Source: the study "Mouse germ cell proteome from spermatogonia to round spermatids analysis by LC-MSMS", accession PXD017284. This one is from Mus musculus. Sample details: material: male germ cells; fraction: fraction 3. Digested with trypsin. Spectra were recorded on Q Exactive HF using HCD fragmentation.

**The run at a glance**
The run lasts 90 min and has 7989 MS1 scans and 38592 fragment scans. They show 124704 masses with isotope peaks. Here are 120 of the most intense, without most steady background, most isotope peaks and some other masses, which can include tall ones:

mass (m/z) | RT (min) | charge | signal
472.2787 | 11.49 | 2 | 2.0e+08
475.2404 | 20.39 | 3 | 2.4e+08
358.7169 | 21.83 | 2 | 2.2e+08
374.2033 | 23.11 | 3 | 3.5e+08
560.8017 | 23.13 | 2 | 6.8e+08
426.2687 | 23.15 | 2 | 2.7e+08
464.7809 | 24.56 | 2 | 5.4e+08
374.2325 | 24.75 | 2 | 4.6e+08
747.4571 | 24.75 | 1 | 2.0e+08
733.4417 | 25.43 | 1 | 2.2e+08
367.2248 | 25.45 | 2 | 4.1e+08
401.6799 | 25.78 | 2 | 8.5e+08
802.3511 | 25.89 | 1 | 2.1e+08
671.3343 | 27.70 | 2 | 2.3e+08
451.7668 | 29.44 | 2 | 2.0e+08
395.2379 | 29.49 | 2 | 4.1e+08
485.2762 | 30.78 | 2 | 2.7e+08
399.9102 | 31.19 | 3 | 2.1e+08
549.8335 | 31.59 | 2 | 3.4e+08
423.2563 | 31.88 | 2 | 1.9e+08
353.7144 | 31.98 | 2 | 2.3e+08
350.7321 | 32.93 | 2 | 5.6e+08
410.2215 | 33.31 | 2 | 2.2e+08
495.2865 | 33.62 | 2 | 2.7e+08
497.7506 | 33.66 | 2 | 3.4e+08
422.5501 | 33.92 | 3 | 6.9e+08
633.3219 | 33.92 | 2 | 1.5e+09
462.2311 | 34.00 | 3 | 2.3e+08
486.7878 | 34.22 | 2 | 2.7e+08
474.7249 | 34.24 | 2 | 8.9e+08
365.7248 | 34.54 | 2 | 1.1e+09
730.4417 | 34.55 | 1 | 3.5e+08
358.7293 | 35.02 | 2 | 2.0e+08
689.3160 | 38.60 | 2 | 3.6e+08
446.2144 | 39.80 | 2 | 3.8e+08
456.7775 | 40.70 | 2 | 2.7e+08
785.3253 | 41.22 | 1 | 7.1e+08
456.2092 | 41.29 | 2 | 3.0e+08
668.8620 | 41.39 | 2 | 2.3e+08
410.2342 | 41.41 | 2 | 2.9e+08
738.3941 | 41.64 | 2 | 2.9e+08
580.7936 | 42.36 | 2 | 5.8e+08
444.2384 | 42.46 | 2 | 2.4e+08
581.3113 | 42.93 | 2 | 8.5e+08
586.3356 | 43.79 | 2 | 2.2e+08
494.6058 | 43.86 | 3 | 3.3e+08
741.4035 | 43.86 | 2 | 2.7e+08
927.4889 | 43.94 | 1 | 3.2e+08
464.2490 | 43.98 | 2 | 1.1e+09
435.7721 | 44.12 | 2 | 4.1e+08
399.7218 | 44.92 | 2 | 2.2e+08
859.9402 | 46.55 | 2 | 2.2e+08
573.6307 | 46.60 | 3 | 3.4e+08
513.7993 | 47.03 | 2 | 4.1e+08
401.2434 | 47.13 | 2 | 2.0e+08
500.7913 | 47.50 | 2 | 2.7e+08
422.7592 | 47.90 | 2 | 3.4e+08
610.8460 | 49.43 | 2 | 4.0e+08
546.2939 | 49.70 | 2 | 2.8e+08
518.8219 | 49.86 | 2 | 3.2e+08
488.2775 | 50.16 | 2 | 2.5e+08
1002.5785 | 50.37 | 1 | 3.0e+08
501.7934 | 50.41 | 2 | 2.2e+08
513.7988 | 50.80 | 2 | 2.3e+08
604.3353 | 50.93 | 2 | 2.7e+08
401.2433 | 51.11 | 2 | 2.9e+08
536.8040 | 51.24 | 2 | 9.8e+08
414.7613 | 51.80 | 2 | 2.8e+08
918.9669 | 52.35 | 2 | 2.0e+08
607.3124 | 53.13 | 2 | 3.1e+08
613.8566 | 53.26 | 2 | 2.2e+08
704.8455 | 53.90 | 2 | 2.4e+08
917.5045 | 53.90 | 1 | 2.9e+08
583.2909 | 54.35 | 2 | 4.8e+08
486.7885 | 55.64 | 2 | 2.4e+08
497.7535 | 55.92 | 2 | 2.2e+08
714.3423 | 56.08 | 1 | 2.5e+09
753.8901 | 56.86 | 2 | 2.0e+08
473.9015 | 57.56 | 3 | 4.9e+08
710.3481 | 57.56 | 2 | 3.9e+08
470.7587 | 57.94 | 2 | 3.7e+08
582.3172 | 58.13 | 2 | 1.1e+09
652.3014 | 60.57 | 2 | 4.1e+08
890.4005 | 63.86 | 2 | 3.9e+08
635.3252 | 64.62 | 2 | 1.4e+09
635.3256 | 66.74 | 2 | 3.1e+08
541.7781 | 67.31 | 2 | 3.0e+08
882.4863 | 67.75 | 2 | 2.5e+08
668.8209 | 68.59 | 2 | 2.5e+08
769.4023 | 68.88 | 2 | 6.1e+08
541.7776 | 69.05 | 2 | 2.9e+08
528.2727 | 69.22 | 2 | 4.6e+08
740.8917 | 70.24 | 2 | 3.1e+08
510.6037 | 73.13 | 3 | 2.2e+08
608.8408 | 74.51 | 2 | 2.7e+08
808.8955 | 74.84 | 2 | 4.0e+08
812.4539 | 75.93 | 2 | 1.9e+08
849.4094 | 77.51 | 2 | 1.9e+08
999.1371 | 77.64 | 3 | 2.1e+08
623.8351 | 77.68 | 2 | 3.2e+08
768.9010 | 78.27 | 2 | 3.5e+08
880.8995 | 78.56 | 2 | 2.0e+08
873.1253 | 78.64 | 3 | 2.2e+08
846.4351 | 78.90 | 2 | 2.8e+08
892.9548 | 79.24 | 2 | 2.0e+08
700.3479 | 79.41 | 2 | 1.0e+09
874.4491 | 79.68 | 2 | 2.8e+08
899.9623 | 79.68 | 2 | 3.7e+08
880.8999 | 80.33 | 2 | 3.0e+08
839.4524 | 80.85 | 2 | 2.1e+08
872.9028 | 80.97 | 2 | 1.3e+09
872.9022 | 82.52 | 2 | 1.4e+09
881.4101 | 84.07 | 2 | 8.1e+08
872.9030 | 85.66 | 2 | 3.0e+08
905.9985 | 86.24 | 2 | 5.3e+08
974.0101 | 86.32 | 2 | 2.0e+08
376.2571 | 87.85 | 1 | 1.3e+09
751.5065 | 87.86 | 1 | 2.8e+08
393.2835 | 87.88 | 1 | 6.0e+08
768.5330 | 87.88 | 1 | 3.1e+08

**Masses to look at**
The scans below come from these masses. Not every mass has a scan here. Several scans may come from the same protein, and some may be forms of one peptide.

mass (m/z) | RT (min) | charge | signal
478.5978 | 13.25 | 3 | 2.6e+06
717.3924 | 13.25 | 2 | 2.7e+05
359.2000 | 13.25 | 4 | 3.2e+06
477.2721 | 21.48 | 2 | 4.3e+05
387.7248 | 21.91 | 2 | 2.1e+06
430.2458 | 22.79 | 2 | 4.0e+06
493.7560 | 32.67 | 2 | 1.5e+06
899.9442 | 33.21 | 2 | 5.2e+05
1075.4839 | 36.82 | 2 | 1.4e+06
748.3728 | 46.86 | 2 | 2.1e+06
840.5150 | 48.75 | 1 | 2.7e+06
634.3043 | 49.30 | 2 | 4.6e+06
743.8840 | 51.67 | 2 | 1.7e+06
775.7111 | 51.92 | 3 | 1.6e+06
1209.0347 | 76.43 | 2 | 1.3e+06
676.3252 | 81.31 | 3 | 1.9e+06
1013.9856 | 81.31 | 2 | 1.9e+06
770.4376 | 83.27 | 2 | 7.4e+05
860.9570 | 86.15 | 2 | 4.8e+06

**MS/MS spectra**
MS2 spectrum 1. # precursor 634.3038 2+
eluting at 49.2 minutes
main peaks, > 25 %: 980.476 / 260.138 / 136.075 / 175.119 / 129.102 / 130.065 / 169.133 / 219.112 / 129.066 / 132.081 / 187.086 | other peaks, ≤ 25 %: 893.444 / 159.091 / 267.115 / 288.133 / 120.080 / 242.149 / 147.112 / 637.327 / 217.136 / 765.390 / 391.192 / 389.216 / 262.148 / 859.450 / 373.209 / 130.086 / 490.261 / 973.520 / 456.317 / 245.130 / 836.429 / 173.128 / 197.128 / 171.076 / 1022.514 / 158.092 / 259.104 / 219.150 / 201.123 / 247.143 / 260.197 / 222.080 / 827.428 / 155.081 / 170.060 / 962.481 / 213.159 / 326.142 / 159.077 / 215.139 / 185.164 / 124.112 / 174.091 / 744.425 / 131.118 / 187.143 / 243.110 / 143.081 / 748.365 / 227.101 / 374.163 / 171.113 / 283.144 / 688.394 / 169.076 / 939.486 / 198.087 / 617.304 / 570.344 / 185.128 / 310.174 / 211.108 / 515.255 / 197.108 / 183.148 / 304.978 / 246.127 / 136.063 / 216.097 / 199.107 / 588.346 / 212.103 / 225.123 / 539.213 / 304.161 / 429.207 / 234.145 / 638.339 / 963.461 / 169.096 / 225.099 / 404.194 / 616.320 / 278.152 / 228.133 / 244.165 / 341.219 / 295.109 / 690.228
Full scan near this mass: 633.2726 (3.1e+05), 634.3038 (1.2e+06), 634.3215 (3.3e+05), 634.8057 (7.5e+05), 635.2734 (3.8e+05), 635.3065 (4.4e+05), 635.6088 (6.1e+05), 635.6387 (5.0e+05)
Candidate: TWSGAQFVSER
Posterior probability: 0.99
Alternative assignments: none
From: ATP-dependent RNA helicase TDRD9 (Tdrd9, Q14BI7)
Fragment annotation:
| m/z | ion |
|---|---|
| 175.12 | y1 +R |
| 304.16 | y2 +E |
| 391.19 | y3 +S |
| 490.26 | y4 +V |
| 637.33 | y5 +F |
| 765.39 | y6 +Q |
| 836.43 | y7 +A |
| 893.44 | y8 +G |
| 980.48 | y9 +S |
| 288.13 | b2 +TW |
| 158.09 | y1-NH3 |
| 374.16 | y3-NH3 |
| 748.37 | y6-NH3 |
| 260.14 | a2 |
| 198.09 | int SGA-H2O |
| 216.10 | int SGA |
| 404.19 | int GAQF |
| 120.08 | imm(F) |
| 159.09 | imm(W) |

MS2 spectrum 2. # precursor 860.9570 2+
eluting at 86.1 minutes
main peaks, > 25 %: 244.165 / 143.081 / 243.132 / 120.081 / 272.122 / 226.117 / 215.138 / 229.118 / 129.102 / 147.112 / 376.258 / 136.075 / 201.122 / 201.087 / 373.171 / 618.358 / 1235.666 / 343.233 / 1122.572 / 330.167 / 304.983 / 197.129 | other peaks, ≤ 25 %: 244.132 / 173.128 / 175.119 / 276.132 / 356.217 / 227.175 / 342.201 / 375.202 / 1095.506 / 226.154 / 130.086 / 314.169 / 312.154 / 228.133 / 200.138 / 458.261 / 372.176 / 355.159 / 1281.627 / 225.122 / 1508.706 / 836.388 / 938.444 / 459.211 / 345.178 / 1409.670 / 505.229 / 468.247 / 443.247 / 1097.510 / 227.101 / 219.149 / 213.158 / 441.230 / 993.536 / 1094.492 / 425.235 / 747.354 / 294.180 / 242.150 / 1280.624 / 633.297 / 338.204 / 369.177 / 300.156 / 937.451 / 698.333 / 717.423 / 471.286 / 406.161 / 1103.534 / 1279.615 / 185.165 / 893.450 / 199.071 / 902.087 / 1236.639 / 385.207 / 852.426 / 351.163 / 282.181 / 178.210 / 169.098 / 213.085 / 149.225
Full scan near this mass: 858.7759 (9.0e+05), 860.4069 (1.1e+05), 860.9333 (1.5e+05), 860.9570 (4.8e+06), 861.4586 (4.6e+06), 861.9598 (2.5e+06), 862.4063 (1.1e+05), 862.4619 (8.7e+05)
Candidate: GSVELLEEFVFQVPK
Posterior probability: 0.99
Alternative assignments: none
From: Integrator complex subunit 15 (Ints15, Q8BGA7)
Fragment annotation:
| m/z | ion |
|---|---|
| 147.11 | y1 +K |
| 244.17 | y2 +P |
| 343.23 | y3 +V |
| 471.29 | y4 +Q |
| 618.36 | y5 +F |
| 717.42 | y6 +V |
| 993.54 | y8 +EF |
| 1122.57 | y9 +E |
| 1235.67 | y10 +L |
| 244.13 | b3 +GSV |
| 373.17 | b4 +E |
| 129.10 | y1-H2O |
| 130.09 | y1-NH3 |
| 226.15 | y2-H2O |
| 226.12 | b3-H2O |
| 355.16 | b4-H2O |
| 468.25 | b5-H2O |
| 345.18 | a4 |
| 338.20 | int ELL-H2O |
| 342.20 | int VEL |
| 356.22 | int ELL |
| 372.18 | int LEE |
| 375.20 | int VFQ |
| 406.16 | int EEF |
| 505.23 | int EEFV |
| 120.08 | imm(F) |

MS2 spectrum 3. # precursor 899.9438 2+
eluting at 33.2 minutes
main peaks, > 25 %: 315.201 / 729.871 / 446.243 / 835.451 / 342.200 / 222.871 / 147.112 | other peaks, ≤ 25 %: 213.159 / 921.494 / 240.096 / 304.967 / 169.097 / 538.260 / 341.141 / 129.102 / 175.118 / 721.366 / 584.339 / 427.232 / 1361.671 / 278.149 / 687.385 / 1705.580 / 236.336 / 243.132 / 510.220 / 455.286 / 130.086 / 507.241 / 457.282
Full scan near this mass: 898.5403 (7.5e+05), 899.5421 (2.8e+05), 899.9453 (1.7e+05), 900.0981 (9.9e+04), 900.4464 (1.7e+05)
Candidate: (-17.03)-QQTPPSQQPLHQPAMK
Posterior probability: 0.90
Alternative assignments: none
From: Trinucleotide repeat-containing gene 6A protein (Tnrc6a, Q3UHK8)
Fragment annotation:
| m/z | ion |
|---|---|
| 147.11 | y1 +K |
| 278.15 | y2 +M |
| 446.24 | y4 +PA |
| 921.49 | y8 |
| 1361.67 | y12 |
| 729.87 | y13^2 +P |
| 240.10 | b2 +(-17.03)-QQ |
| 341.14 | b3 +T |
| 129.10 | y1-H2O |
| 130.09 | y1-NH3 |
| 721.37 | y13-NH3^2 |
| 538.26 | int PPSQQ |

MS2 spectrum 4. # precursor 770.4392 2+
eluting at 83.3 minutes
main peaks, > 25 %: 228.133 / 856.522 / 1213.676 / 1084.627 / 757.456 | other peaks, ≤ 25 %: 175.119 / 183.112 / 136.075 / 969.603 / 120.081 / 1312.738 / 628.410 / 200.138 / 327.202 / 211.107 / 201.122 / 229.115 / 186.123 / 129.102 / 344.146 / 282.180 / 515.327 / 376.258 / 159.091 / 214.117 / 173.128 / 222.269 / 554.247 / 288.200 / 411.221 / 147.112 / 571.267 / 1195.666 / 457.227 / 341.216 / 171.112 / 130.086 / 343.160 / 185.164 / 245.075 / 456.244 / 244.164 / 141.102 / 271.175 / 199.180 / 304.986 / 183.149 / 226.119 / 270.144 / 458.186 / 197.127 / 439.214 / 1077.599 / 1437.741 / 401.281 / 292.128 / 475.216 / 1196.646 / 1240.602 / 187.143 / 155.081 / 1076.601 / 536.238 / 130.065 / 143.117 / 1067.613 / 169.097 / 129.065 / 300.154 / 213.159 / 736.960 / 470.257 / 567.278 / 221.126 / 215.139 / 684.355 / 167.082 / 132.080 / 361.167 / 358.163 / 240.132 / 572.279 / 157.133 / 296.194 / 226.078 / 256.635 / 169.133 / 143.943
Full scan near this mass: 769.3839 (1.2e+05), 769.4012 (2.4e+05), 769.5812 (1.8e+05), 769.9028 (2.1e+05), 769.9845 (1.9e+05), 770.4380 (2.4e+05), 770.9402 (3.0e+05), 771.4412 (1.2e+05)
Candidate: LNVEDIVEINILR
Posterior probability: 0.99
Alternative assignments: none
From: ATP-dependent RNA helicase TDRD9 (Tdrd9, Q14BI7)
Fragment annotation:
| m/z | ion |
|---|---|
| 175.12 | y1 +R |
| 288.20 | y2 +L |
| 401.28 | y3 +I |
| 515.33 | y4 +N |
| 628.41 | y5 +I |
| 757.46 | y6 +E |
| 856.52 | y7 +V |
| 969.60 | y8 +I |
| 1084.63 | y9 +D |
| 1213.68 | y10 +E |
| 1312.74 | y11 +V |
| 228.13 | b2 +LN |
| 327.20 | b3 +V |
| 456.24 | b4 +E |
| 571.27 | b5 +D |
| 684.36 | b6 +I |
| 271.18 | y2-NH3 |
| 1067.61 | y9-NH3 |
| 1195.67 | y10-H2O |
| 1196.65 | y10-NH3 |
| 211.11 | b2-NH3 |
| 439.21 | b4-NH3 |
| 554.25 | b5-NH3 |
| 200.14 | a2 |
| 185.16 | int IV-CO |
| 186.12 | int NV-CO |
| 201.12 | int VE-CO |
| 213.16 | int IV |
| 214.12 | int NV |
| 229.12 | int VE |
| 245.08 | int ED |
| 341.22 | int INI |
| 343.16 | int NVE |
| 344.15 | int VED |
| 457.23 | int VEDI |
| 458.19 | int NVED |
| 470.26 | int EINI |

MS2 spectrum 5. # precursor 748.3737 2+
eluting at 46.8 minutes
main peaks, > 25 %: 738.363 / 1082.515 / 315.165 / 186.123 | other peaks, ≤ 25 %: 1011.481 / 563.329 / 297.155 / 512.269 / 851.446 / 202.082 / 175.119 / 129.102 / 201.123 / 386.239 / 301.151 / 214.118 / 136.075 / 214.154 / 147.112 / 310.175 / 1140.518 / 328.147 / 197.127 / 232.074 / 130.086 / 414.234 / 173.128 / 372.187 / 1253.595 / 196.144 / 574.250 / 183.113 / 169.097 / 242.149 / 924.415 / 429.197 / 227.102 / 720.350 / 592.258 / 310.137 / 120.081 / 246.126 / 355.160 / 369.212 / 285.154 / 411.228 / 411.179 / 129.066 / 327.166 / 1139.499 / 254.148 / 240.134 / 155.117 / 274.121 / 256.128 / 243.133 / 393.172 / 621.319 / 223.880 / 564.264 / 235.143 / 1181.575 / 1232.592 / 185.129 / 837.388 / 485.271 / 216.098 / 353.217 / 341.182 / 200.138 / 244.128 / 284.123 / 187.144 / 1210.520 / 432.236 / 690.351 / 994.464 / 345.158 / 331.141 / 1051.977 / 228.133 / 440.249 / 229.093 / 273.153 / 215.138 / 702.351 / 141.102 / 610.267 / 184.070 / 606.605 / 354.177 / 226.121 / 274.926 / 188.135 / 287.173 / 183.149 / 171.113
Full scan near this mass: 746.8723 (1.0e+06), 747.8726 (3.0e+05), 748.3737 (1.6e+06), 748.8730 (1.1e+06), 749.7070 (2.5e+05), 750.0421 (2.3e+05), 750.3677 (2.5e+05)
Candidate: LSNVAC(+57.02)IPETTYK
Posterior probability: 0.99
Alternative assignments: none
From: ATP-dependent RNA helicase TDRD9 (Tdrd9, Q14BI7)
Fragment annotation:
| m/z | ion |
|---|---|
| 147.11 | y1 +K |
| 310.18 | y2 +Y |
| 411.23 | y3 +T |
| 512.27 | y4 +T |
| 738.36 | y6 +PE |
| 851.45 | y7 +I |
| 1011.48 | y8 +C(+57.02) |
| 1082.52 | y9 +A |
| 1181.58 | y10 +V |
| 201.12 | b2 +LS |
| 315.17 | b3 +N |
| 414.23 | b4 +V |
| 485.27 | b5 +A |
| 129.10 | y1-H2O |
| 130.09 | y1-NH3 |
| 720.35 | y6-H2O |
| 183.11 | b2-H2O |
| 297.16 | b3-H2O |
| 173.13 | a2 |
| 287.17 | a3 |
| 386.24 | a4 |
| 171.11 | int VA |
| 184.07 | int SN-H2O |
| 186.12 | int NV-CO |
| 202.08 | int SN |
| 214.12 | int NV |
| 227.10 | int PE |
| 232.07 | int AC(+57.02) |
| 246.13 | int C(+57.02)I-CO |
| 274.12 | int C(+57.02)I |
| 285.15 | int NVA |
| 301.15 | int SNV |
| 310.14 | int PET-H2O |
| 328.15 | int PET |
| 331.14 | int VAC(+57.02) |
| 345.16 | int AC(+57.02)I |
| 372.19 | int SNVA |
| 429.20 | int PETT |
| 592.26 | int PETTY |
| 136.08 | imm(Y) |

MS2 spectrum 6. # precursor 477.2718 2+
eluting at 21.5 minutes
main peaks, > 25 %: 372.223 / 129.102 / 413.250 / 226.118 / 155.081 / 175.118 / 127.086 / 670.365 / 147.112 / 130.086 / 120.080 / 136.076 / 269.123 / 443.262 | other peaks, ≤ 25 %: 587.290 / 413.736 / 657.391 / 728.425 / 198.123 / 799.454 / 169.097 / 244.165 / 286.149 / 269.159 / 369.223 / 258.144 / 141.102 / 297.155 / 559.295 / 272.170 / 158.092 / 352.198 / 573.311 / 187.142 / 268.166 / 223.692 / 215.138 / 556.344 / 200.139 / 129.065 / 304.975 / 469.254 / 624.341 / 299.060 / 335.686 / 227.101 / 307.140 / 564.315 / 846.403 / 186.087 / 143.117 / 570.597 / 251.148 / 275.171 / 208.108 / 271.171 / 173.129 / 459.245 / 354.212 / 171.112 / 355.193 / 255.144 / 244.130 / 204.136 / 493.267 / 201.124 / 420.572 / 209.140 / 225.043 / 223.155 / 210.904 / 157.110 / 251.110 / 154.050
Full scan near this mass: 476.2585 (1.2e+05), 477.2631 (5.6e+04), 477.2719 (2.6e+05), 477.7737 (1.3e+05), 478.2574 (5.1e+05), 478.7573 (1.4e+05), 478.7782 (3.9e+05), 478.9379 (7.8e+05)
Candidate: GPAATLAPQK
Posterior probability: 0.99
Alternative assignments: none
From: Tryptophan--tRNA ligase, mitochondrial (Wars2, Q9CYK1)
Fragment annotation:
| m/z | ion |
|---|---|
| 147.11 | y1 +K |
| 275.17 | y2 +Q |
| 372.22 | y3 +P |
| 443.26 | y4 +A |
| 556.34 | y5 +L |
| 657.39 | y6 +T |
| 728.43 | y7 +A |
| 155.08 | b2 +GP |
| 226.12 | b3 +A |
| 297.16 | b4 +A |
| 129.10 | y1-H2O |
| 130.09 | y1-NH3 |
| 258.14 | y2-NH3 |
| 354.21 | y3-H2O |
| 355.19 | y3-NH3 |
| 208.11 | b3-H2O |
| 564.32 | b7-H2O |
| 127.09 | a2 |
| 198.12 | a3 |
| 269.16 | a4 |
| 141.10 | int PA-CO |
| 169.10 | int PA |
| 187.14 | int TL-CO |
| 215.14 | int TL |
| 244.13 | int AAT |

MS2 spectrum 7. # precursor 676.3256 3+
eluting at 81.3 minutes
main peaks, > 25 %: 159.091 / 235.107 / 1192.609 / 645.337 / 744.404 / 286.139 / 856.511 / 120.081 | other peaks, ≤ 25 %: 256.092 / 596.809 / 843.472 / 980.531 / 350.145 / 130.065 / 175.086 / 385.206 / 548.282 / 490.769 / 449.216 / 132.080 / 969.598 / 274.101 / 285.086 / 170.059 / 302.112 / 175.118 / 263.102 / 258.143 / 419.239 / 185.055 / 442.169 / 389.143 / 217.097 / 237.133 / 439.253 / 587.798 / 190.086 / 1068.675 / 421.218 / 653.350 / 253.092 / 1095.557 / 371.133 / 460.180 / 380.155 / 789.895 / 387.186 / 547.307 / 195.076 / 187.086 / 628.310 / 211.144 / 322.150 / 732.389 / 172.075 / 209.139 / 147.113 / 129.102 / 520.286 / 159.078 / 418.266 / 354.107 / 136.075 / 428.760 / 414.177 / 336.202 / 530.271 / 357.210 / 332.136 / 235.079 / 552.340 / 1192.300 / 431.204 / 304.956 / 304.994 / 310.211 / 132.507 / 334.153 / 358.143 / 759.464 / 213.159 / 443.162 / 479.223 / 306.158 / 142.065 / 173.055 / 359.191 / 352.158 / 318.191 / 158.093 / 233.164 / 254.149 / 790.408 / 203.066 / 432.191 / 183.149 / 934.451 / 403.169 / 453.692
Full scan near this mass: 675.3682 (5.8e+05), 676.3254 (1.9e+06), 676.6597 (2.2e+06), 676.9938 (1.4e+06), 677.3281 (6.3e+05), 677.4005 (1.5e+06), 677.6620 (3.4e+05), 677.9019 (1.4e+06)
Candidate: DFWDSAIPDHVVPEMLR
Posterior probability: 0.99
Alternative assignments: none
From: ATP-dependent RNA helicase TDRD9 (Tdrd9, Q14BI7)
Fragment annotation:
| m/z | ion |
|---|---|
| 175.12 | y1 +R |
| 419.24 | y3 +ML |
| 548.28 | y4 +E |
| 645.34 | y5 +P |
| 744.40 | y6 +V |
| 843.47 | y7 +V |
| 980.53 | y8 +H |
| 490.77 | y8^2 |
| 1095.56 | y9 +D |
| 1192.61 | y10 +P |
| 596.81 | y10^2 |
| 653.35 | y11^2 +I |
| 732.39 | y13^2 +SA |
| 789.90 | y14^2 +D |
| 263.10 | b2 +DF |
| 158.09 | y1-NH3 |
| 530.27 | y4-H2O |
| 628.31 | y5-NH3 |
| 587.80 | y10-H2O^2 |
| 235.11 | a2 |
| 183.15 | int IP-CO |
| 185.06 | int DS-H2O |
| 203.07 | int DS |
| 209.14 | int HV-CO |
| 211.14 | int IP |
| 237.13 | int HV |
| 253.09 | int DH |
| 256.09 | int DSA-H2O |
| 274.10 | int DSA |
| 302.11 | int WD |
| 306.16 | int FW-CO |
| 334.15 | int FW |
| 336.20 | int HVV |
| 350.15 | int PDH |
| 352.16 | int DHV |
| 358.14 | int PEM |
| 371.13 | int WDS-H2O |
| 387.19 | int DSAI |
| 389.14 | int WDS |
| 460.18 | int WDSA |
| 120.08 | imm(F) |
| 159.09 | imm(W) |

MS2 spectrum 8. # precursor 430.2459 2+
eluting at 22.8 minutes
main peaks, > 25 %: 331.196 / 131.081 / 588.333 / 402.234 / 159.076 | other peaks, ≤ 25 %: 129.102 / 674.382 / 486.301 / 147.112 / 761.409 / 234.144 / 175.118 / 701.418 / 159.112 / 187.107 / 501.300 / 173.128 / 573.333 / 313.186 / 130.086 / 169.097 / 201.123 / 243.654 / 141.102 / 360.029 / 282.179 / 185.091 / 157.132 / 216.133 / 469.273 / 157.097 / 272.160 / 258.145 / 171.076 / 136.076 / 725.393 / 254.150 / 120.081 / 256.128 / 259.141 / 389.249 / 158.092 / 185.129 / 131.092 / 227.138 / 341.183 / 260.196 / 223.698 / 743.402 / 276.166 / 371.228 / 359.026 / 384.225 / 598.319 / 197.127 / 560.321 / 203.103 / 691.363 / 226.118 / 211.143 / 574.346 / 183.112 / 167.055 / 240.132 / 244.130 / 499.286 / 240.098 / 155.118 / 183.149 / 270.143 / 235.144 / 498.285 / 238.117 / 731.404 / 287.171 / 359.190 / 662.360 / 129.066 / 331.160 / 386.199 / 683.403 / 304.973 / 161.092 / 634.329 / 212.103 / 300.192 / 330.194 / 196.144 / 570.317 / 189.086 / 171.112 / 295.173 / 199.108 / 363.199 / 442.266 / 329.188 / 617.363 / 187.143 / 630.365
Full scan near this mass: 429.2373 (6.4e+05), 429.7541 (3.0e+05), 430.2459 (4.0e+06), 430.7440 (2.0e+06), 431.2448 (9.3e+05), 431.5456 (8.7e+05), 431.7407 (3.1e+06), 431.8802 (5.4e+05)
Candidate: KETLGPSK
Posterior probability: 0.95
Alternative assignments: none
From: Spermatogenesis associated 31 subfamily E member 1 (Spata31e1, A0A1Y7VN40)
Fragment annotation:
| m/z | ion |
|---|---|
| 147.11 | y1 +K |
| 234.14 | y2 +S |
| 331.20 | y3 +P |
| 501.30 | y5 +LG |
| 731.40 | y7 +ET |
| 258.15 | b2 +KE |
| 359.19 | b3 +T |
| 129.10 | y1-H2O |
| 130.09 | y1-NH3 |
| 216.13 | y2-H2O |
| 313.19 | y3-H2O |
| 240.13 | b2-H2O |
| 341.18 | b3-H2O |
| 254.15 | int TLG-H2O |
| 272.16 | int TLG |

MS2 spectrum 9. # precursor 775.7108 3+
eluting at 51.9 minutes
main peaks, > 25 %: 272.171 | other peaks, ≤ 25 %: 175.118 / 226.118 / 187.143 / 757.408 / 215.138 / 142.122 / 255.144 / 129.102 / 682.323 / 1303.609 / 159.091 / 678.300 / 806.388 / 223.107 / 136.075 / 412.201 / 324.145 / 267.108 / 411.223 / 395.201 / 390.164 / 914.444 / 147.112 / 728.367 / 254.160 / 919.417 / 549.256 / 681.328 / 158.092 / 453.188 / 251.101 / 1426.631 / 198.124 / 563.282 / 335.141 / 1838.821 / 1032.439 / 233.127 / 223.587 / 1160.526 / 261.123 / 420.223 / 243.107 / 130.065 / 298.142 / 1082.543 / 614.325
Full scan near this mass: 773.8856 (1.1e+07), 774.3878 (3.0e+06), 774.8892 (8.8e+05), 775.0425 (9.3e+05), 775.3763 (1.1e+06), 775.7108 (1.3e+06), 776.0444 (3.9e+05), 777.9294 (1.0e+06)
Candidate: ITPQWHEKPYEWNQVDPR isolated at M+2
Posterior probability: 0.90
Alternative assignments: none
From: ATP-dependent RNA helicase TDRD9 (Tdrd9, Q14BI7)
Fragment annotation:
| m/z | ion |
|---|---|
| 175.12 | y1 +R |
| 272.17 | y2 +P |
| 614.33 | y5 +QVD |
| 728.37 | y6 +N |
| 914.44 | y7 +W |
| 1303.61 | y10 +PYE |
| 215.14 | b2 +IT |
| 158.09 | y1-NH3 |
| 254.16 | y2-H2O |
| 255.14 | y2-NH3 |
| 187.14 | a2 |
| 198.12 | int PQ-CO |
| 226.12 | int PQ |
| 233.13 | int PY-CO |
| 243.11 | int NQ |
| 261.12 | int PY |
| 267.11 | int HE |
| 324.15 | int WH |
| 390.16 | int PYE |
| 395.20 | int HEK |
| 453.19 | int WHE |
| 549.26 | int PQWH |
| 678.30 | int PQWHE |
| 806.39 | int PQWHEK |
| 136.08 | imm(Y) |
| 159.09 | imm(W) |

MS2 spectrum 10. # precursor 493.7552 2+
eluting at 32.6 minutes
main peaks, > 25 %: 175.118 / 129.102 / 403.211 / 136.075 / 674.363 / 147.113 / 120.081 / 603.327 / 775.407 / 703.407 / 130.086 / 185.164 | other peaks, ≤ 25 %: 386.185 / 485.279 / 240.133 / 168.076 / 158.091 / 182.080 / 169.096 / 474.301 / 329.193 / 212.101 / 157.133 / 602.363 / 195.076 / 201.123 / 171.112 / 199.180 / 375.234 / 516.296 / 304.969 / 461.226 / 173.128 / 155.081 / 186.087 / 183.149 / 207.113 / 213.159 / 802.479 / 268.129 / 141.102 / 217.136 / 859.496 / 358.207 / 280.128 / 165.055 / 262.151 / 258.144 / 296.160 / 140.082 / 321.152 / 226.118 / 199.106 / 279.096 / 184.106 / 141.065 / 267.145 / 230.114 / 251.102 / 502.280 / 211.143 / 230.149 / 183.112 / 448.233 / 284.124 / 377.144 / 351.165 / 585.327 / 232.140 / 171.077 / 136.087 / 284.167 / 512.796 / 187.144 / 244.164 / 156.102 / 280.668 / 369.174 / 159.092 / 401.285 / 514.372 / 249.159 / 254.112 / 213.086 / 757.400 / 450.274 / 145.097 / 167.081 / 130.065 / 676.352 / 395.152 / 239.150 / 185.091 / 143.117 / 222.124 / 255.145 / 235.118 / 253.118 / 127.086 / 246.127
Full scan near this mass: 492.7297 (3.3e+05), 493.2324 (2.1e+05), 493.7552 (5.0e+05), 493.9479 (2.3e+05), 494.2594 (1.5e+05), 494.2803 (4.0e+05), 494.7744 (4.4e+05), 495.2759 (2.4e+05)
Candidate: NPTASIPMR
Posterior probability: 0.99
Alternative assignments: none
From: Nuclear receptor coactivator 2 (Ncoa2, Q61026)
Fragment annotation:
| m/z | ion |
|---|---|
| 175.12 | y1 +R |
| 403.21 | y3 +PM |
| 516.30 | y4 +I |
| 603.33 | y5 +S |
| 674.36 | y6 +A |
| 775.41 | y7 +T |
| 212.10 | b2 +NP |
| 158.09 | y1-NH3 |
| 386.19 | y3-NH3 |
| 757.40 | y7-H2O |
| 195.08 | b2-NH3 |
| 184.11 | a2 |

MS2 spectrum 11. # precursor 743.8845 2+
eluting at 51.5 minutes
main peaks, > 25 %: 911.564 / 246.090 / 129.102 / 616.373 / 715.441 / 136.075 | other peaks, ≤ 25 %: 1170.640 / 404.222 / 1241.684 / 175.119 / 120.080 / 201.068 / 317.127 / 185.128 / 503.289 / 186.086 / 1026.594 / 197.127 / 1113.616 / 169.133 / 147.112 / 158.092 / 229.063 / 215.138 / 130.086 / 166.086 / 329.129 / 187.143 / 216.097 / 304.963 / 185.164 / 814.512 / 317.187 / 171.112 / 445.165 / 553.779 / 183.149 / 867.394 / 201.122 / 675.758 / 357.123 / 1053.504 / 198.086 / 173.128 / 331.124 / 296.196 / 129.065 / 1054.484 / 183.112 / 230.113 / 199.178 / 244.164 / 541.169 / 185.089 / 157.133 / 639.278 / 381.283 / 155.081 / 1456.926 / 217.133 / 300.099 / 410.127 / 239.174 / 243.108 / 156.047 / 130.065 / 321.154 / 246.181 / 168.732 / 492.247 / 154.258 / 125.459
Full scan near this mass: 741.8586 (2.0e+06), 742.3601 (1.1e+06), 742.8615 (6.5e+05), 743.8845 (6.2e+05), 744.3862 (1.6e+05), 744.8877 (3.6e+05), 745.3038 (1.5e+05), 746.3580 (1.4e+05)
Candidate: MNAGSDPVVIVSAAR
Posterior probability: 0.99
Alternative assignments: none
From: Acetyl-CoA acetyltransferase, cytosolic (Acat2, Q8CAY6)
Fragment annotation:
| m/z | ion |
|---|---|
| 175.12 | y1 +R |
| 317.19 | y3 +AA |
| 404.22 | y4 +S |
| 503.29 | y5 +V |
| 616.37 | y6 +I |
| 715.44 | y7 +V |
| 814.51 | y8 +V |
| 911.56 | y9 +P |
| 1026.59 | y10 +D |
| 1113.62 | y11 +S |
| 1170.64 | y12 +G |
| 1241.68 | y13 +A |
| 246.09 | b2 +MN |
| 317.13 | b3 +A |
| 158.09 | y1-NH3 |
| 229.06 | b2-NH3 |
| 300.10 | b3-NH3 |
| 357.12 | b4-NH3 |
| 129.07 | int AG |
| 169.13 | int PV-CO |
| 186.09 | int NA |
| 197.13 | int PV |
| 198.09 | int AGS-H2O |
| 216.10 | int AGS |
| 230.11 | int SAA |
| 243.11 | int NAG |
| 296.20 | int PVV |
| 331.12 | int AGSD |

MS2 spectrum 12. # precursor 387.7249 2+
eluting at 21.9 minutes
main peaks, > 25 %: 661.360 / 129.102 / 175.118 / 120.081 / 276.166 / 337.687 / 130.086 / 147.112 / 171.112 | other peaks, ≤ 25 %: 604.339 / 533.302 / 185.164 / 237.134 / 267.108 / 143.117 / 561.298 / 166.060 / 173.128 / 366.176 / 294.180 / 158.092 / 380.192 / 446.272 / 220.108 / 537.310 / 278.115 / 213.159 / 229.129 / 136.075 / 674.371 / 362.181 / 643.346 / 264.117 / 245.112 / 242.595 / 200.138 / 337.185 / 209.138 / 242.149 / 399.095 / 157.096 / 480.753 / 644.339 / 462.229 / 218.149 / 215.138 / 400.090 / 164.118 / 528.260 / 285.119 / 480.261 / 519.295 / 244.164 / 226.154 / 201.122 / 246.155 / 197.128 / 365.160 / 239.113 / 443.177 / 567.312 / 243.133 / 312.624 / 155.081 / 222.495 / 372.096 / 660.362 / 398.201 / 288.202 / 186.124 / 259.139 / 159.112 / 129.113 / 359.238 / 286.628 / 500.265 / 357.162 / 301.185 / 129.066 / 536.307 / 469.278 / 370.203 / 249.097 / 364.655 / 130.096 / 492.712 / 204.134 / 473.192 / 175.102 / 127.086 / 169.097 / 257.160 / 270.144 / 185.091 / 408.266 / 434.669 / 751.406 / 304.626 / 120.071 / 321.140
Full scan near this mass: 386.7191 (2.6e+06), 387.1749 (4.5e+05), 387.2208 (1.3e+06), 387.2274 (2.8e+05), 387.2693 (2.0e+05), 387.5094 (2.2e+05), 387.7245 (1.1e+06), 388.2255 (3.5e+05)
Candidate: IGASSIAR
Posterior probability: 0.99
Alternative assignments: none
From: ATP-dependent RNA helicase TDRD9 (Tdrd9, Q14BI7)
Fragment annotation:
| m/z | ion |
|---|---|
| 175.12 | y1 +R |
| 246.16 | y2 +A |
| 359.24 | y3 +I |
| 446.27 | y4 +S |
| 533.30 | y5 +S |
| 604.34 | y6 +A |
| 661.36 | y7 +G |
| 171.11 | b2 +IG |
| 242.15 | b3 +A |
| 158.09 | y1-NH3 |
| 229.13 | y2-NH3 |
| 643.35 | y7-H2O |
| 644.34 | y7-NH3 |
| 398.20 | b5-H2O |
| 143.12 | a2 |
| 129.11 | imm(R) |

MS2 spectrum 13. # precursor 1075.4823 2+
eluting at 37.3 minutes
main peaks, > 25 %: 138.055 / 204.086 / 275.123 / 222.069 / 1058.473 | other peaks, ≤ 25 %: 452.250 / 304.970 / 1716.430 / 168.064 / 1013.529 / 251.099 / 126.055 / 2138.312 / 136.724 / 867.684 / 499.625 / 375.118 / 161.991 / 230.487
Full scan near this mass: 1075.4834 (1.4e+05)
Candidate: HHHHRGSDGDPGAC(+57.02)VPGDLK isolated at M+1
Posterior probability: 0.30
Alternative assignments: none
From: Lysine-specific demethylase 9 (Rsbn1, Q80T69), if the peptide is right
Fragment annotation:
| m/z | ion |
|---|---|
| 1013.53 | y10 |
| 275.12 | b2 +HH |

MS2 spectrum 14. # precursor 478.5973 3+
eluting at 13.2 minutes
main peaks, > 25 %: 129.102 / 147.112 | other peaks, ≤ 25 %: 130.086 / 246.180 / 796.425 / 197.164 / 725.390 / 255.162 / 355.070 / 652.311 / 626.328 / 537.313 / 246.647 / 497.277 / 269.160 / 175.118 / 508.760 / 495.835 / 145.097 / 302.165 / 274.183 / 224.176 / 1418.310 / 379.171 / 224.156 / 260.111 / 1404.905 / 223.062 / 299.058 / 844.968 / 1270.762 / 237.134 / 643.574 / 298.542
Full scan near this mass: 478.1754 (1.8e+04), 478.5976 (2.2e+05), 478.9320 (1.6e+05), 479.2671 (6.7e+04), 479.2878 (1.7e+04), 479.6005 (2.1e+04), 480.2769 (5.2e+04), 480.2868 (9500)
Candidate: KLASHTAVENHVK
Posterior probability: 0.99
Alternative assignments: none
From: Ribose-5-phosphate isomerase (Rpia, P47968)
Fragment annotation:
| m/z | ion |
|---|---|
| 147.11 | y1 +K |
| 246.18 | y2 +V |
| 497.28 | y4 +NH |
| 626.33 | y5 +E |
| 725.39 | y6 +V |
| 796.43 | y7 +A |
| 537.31 | b5 |
| 269.16 | b5^2 |
| 129.10 | y1-H2O |
| 130.09 | y1-NH3 |
| 508.76 | y9-H2O^2 |
| 224.18 | b2-H2O |

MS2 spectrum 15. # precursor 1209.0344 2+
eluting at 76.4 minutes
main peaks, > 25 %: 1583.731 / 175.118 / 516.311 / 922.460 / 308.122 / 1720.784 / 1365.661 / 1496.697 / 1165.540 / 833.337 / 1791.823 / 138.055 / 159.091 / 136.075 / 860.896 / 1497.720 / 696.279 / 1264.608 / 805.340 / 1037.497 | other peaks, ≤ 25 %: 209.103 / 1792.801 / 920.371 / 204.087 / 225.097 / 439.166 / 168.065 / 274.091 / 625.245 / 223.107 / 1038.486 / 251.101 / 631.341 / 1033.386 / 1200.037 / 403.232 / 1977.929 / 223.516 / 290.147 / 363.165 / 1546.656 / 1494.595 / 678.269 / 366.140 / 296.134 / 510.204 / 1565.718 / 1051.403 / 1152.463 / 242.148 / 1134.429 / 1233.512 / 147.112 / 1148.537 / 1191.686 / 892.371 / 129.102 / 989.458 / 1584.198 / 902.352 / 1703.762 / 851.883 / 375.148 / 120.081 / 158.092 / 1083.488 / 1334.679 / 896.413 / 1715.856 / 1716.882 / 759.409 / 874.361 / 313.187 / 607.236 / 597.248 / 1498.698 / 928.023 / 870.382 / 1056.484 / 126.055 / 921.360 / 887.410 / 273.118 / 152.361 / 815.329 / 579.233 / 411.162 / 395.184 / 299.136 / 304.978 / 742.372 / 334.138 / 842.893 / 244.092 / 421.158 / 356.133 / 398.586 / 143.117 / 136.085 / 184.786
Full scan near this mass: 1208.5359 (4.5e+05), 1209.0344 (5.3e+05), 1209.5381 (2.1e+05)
Candidate: SYGMWAHSMTVQDYQDLIDR isolated at M+1
Posterior probability: 0.99
Alternative assignments: none
From: Arginyl-tRNA--protein transferase 1 (Ate1, Q9Z2A5)
Fragment annotation:
| m/z | ion |
|---|---|
| 175.12 | y1 +R |
| 290.15 | y2 +D |
| 403.23 | y3 +I |
| 516.31 | y4 +L |
| 631.34 | y5 +D |
| 759.41 | y6 +Q |
| 922.46 | y7 +Y |
| 1037.50 | y8 +D |
| 1165.54 | y9 +Q |
| 1264.61 | y10 +V |
| 1365.66 | y11 +T |
| 1496.70 | y12 +M |
| 1583.73 | y13 +S |
| 1720.78 | y14 +H |
| 860.90 | y14^2 |
| 1791.82 | y15 +A |
| 896.41 | y15^2 |
| 1977.93 | y16 +W |
| 989.46 | y16^2 |
| 1083.49 | y18^2 +GM |
| 251.10 | b2 +SY |
| 308.12 | b3 +G |
| 439.17 | b4 +M |
| 625.25 | b5 +W |
| 696.28 | b6 +A |
| 833.34 | b7 +H |
| 920.37 | b8 +S |
| 1051.40 | b9 +M |
| 1152.46 | b10 +T |
| 1494.60 | b13 +VQD |
| 158.09 | y1-NH3 |
| 273.12 | y2-NH3 |
| 742.37 | y6-NH3 |
| 1148.54 | y9-NH3 |
| 1565.72 | y13-H2O |
| 1703.76 | y14-NH3 |
| 851.88 | y14-H2O^2 |
| 887.41 | y15-H2O^2 |
| 421.16 | b4-H2O |
| 607.24 | b5-H2O |
| 678.27 | b6-H2O |
| 815.33 | b7-H2O |
| 902.35 | b8-H2O |
| 1033.39 | b9-H2O |
| 1134.43 | b10-H2O |
| 1233.51 | b11-H2O |
| 223.11 | a2 |
| 597.25 | a5 |
| 805.34 | a7 |
| 892.37 | a8 |
| 1200.04 | p-NH3^2 |
| 209.10 | int AH |
| 225.10 | int HS |
| 244.09 | int QD |
| 296.13 | int AHS |
| 375.15 | int GMW |
| 395.18 | int WAH |
| 136.08 | imm(Y) |
| 159.09 | imm(W) |

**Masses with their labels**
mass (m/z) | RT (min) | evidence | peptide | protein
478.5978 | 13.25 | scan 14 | KLASHTAVENHVK | Rpia
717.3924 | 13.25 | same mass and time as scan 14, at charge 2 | KLASHTAVENHVK | Rpia
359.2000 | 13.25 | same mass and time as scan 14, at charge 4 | KLASHTAVENHVK | Rpia
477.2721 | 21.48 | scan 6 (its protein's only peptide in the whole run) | GPAATLAPQK | Wars2 (rests on one peptide)
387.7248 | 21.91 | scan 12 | IGASSIAR | Tdrd9
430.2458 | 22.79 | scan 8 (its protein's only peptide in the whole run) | KETLGPSK | Spata31e1 (rests on one peptide)
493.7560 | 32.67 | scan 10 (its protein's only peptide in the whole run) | NPTASIPMR | Ncoa2 (rests on one peptide)
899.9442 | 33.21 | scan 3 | (-17.03)-QQTPPSQQPLHQPAMK | Tnrc6a
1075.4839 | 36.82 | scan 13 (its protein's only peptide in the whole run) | HHHHRGSDGDPGAC(+57.02)VPGDLK isolated at M+1 (only a guess) | Rsbn1, if the peptide is right (rests on one peptide)
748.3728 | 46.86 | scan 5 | LSNVAC(+57.02)IPETTYK | Tdrd9
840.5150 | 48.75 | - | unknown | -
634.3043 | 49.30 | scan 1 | TWSGAQFVSER | Tdrd9
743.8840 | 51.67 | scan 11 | MNAGSDPVVIVSAAR | Acat2
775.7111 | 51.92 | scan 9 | ITPQWHEKPYEWNQVDPR isolated at M+2 | Tdrd9
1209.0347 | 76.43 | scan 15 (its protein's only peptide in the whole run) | SYGMWAHSMTVQDYQDLIDR isolated at M+1 | Ate1 (rests on one peptide)
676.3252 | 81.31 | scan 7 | DFWDSAIPDHVVPEMLR | Tdrd9
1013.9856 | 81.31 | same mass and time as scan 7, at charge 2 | DFWDSAIPDHVVPEMLR | Tdrd9
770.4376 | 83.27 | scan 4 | LNVEDIVEINILR | Tdrd9
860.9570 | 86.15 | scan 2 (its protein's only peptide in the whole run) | GSVELLEEFVFQVPK | Ints15 (rests on one peptide)

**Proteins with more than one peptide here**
- Scans 1, 4, 5, 7, 9 and 12: 6 peptides of ATP-dependent RNA helicase TDRD9 (Tdrd9, Q14BI7). These scans cover residues 118-130, 192-199, 376-386, 513-529, 1279-1291 and 1337-1354 of its 1383 residues.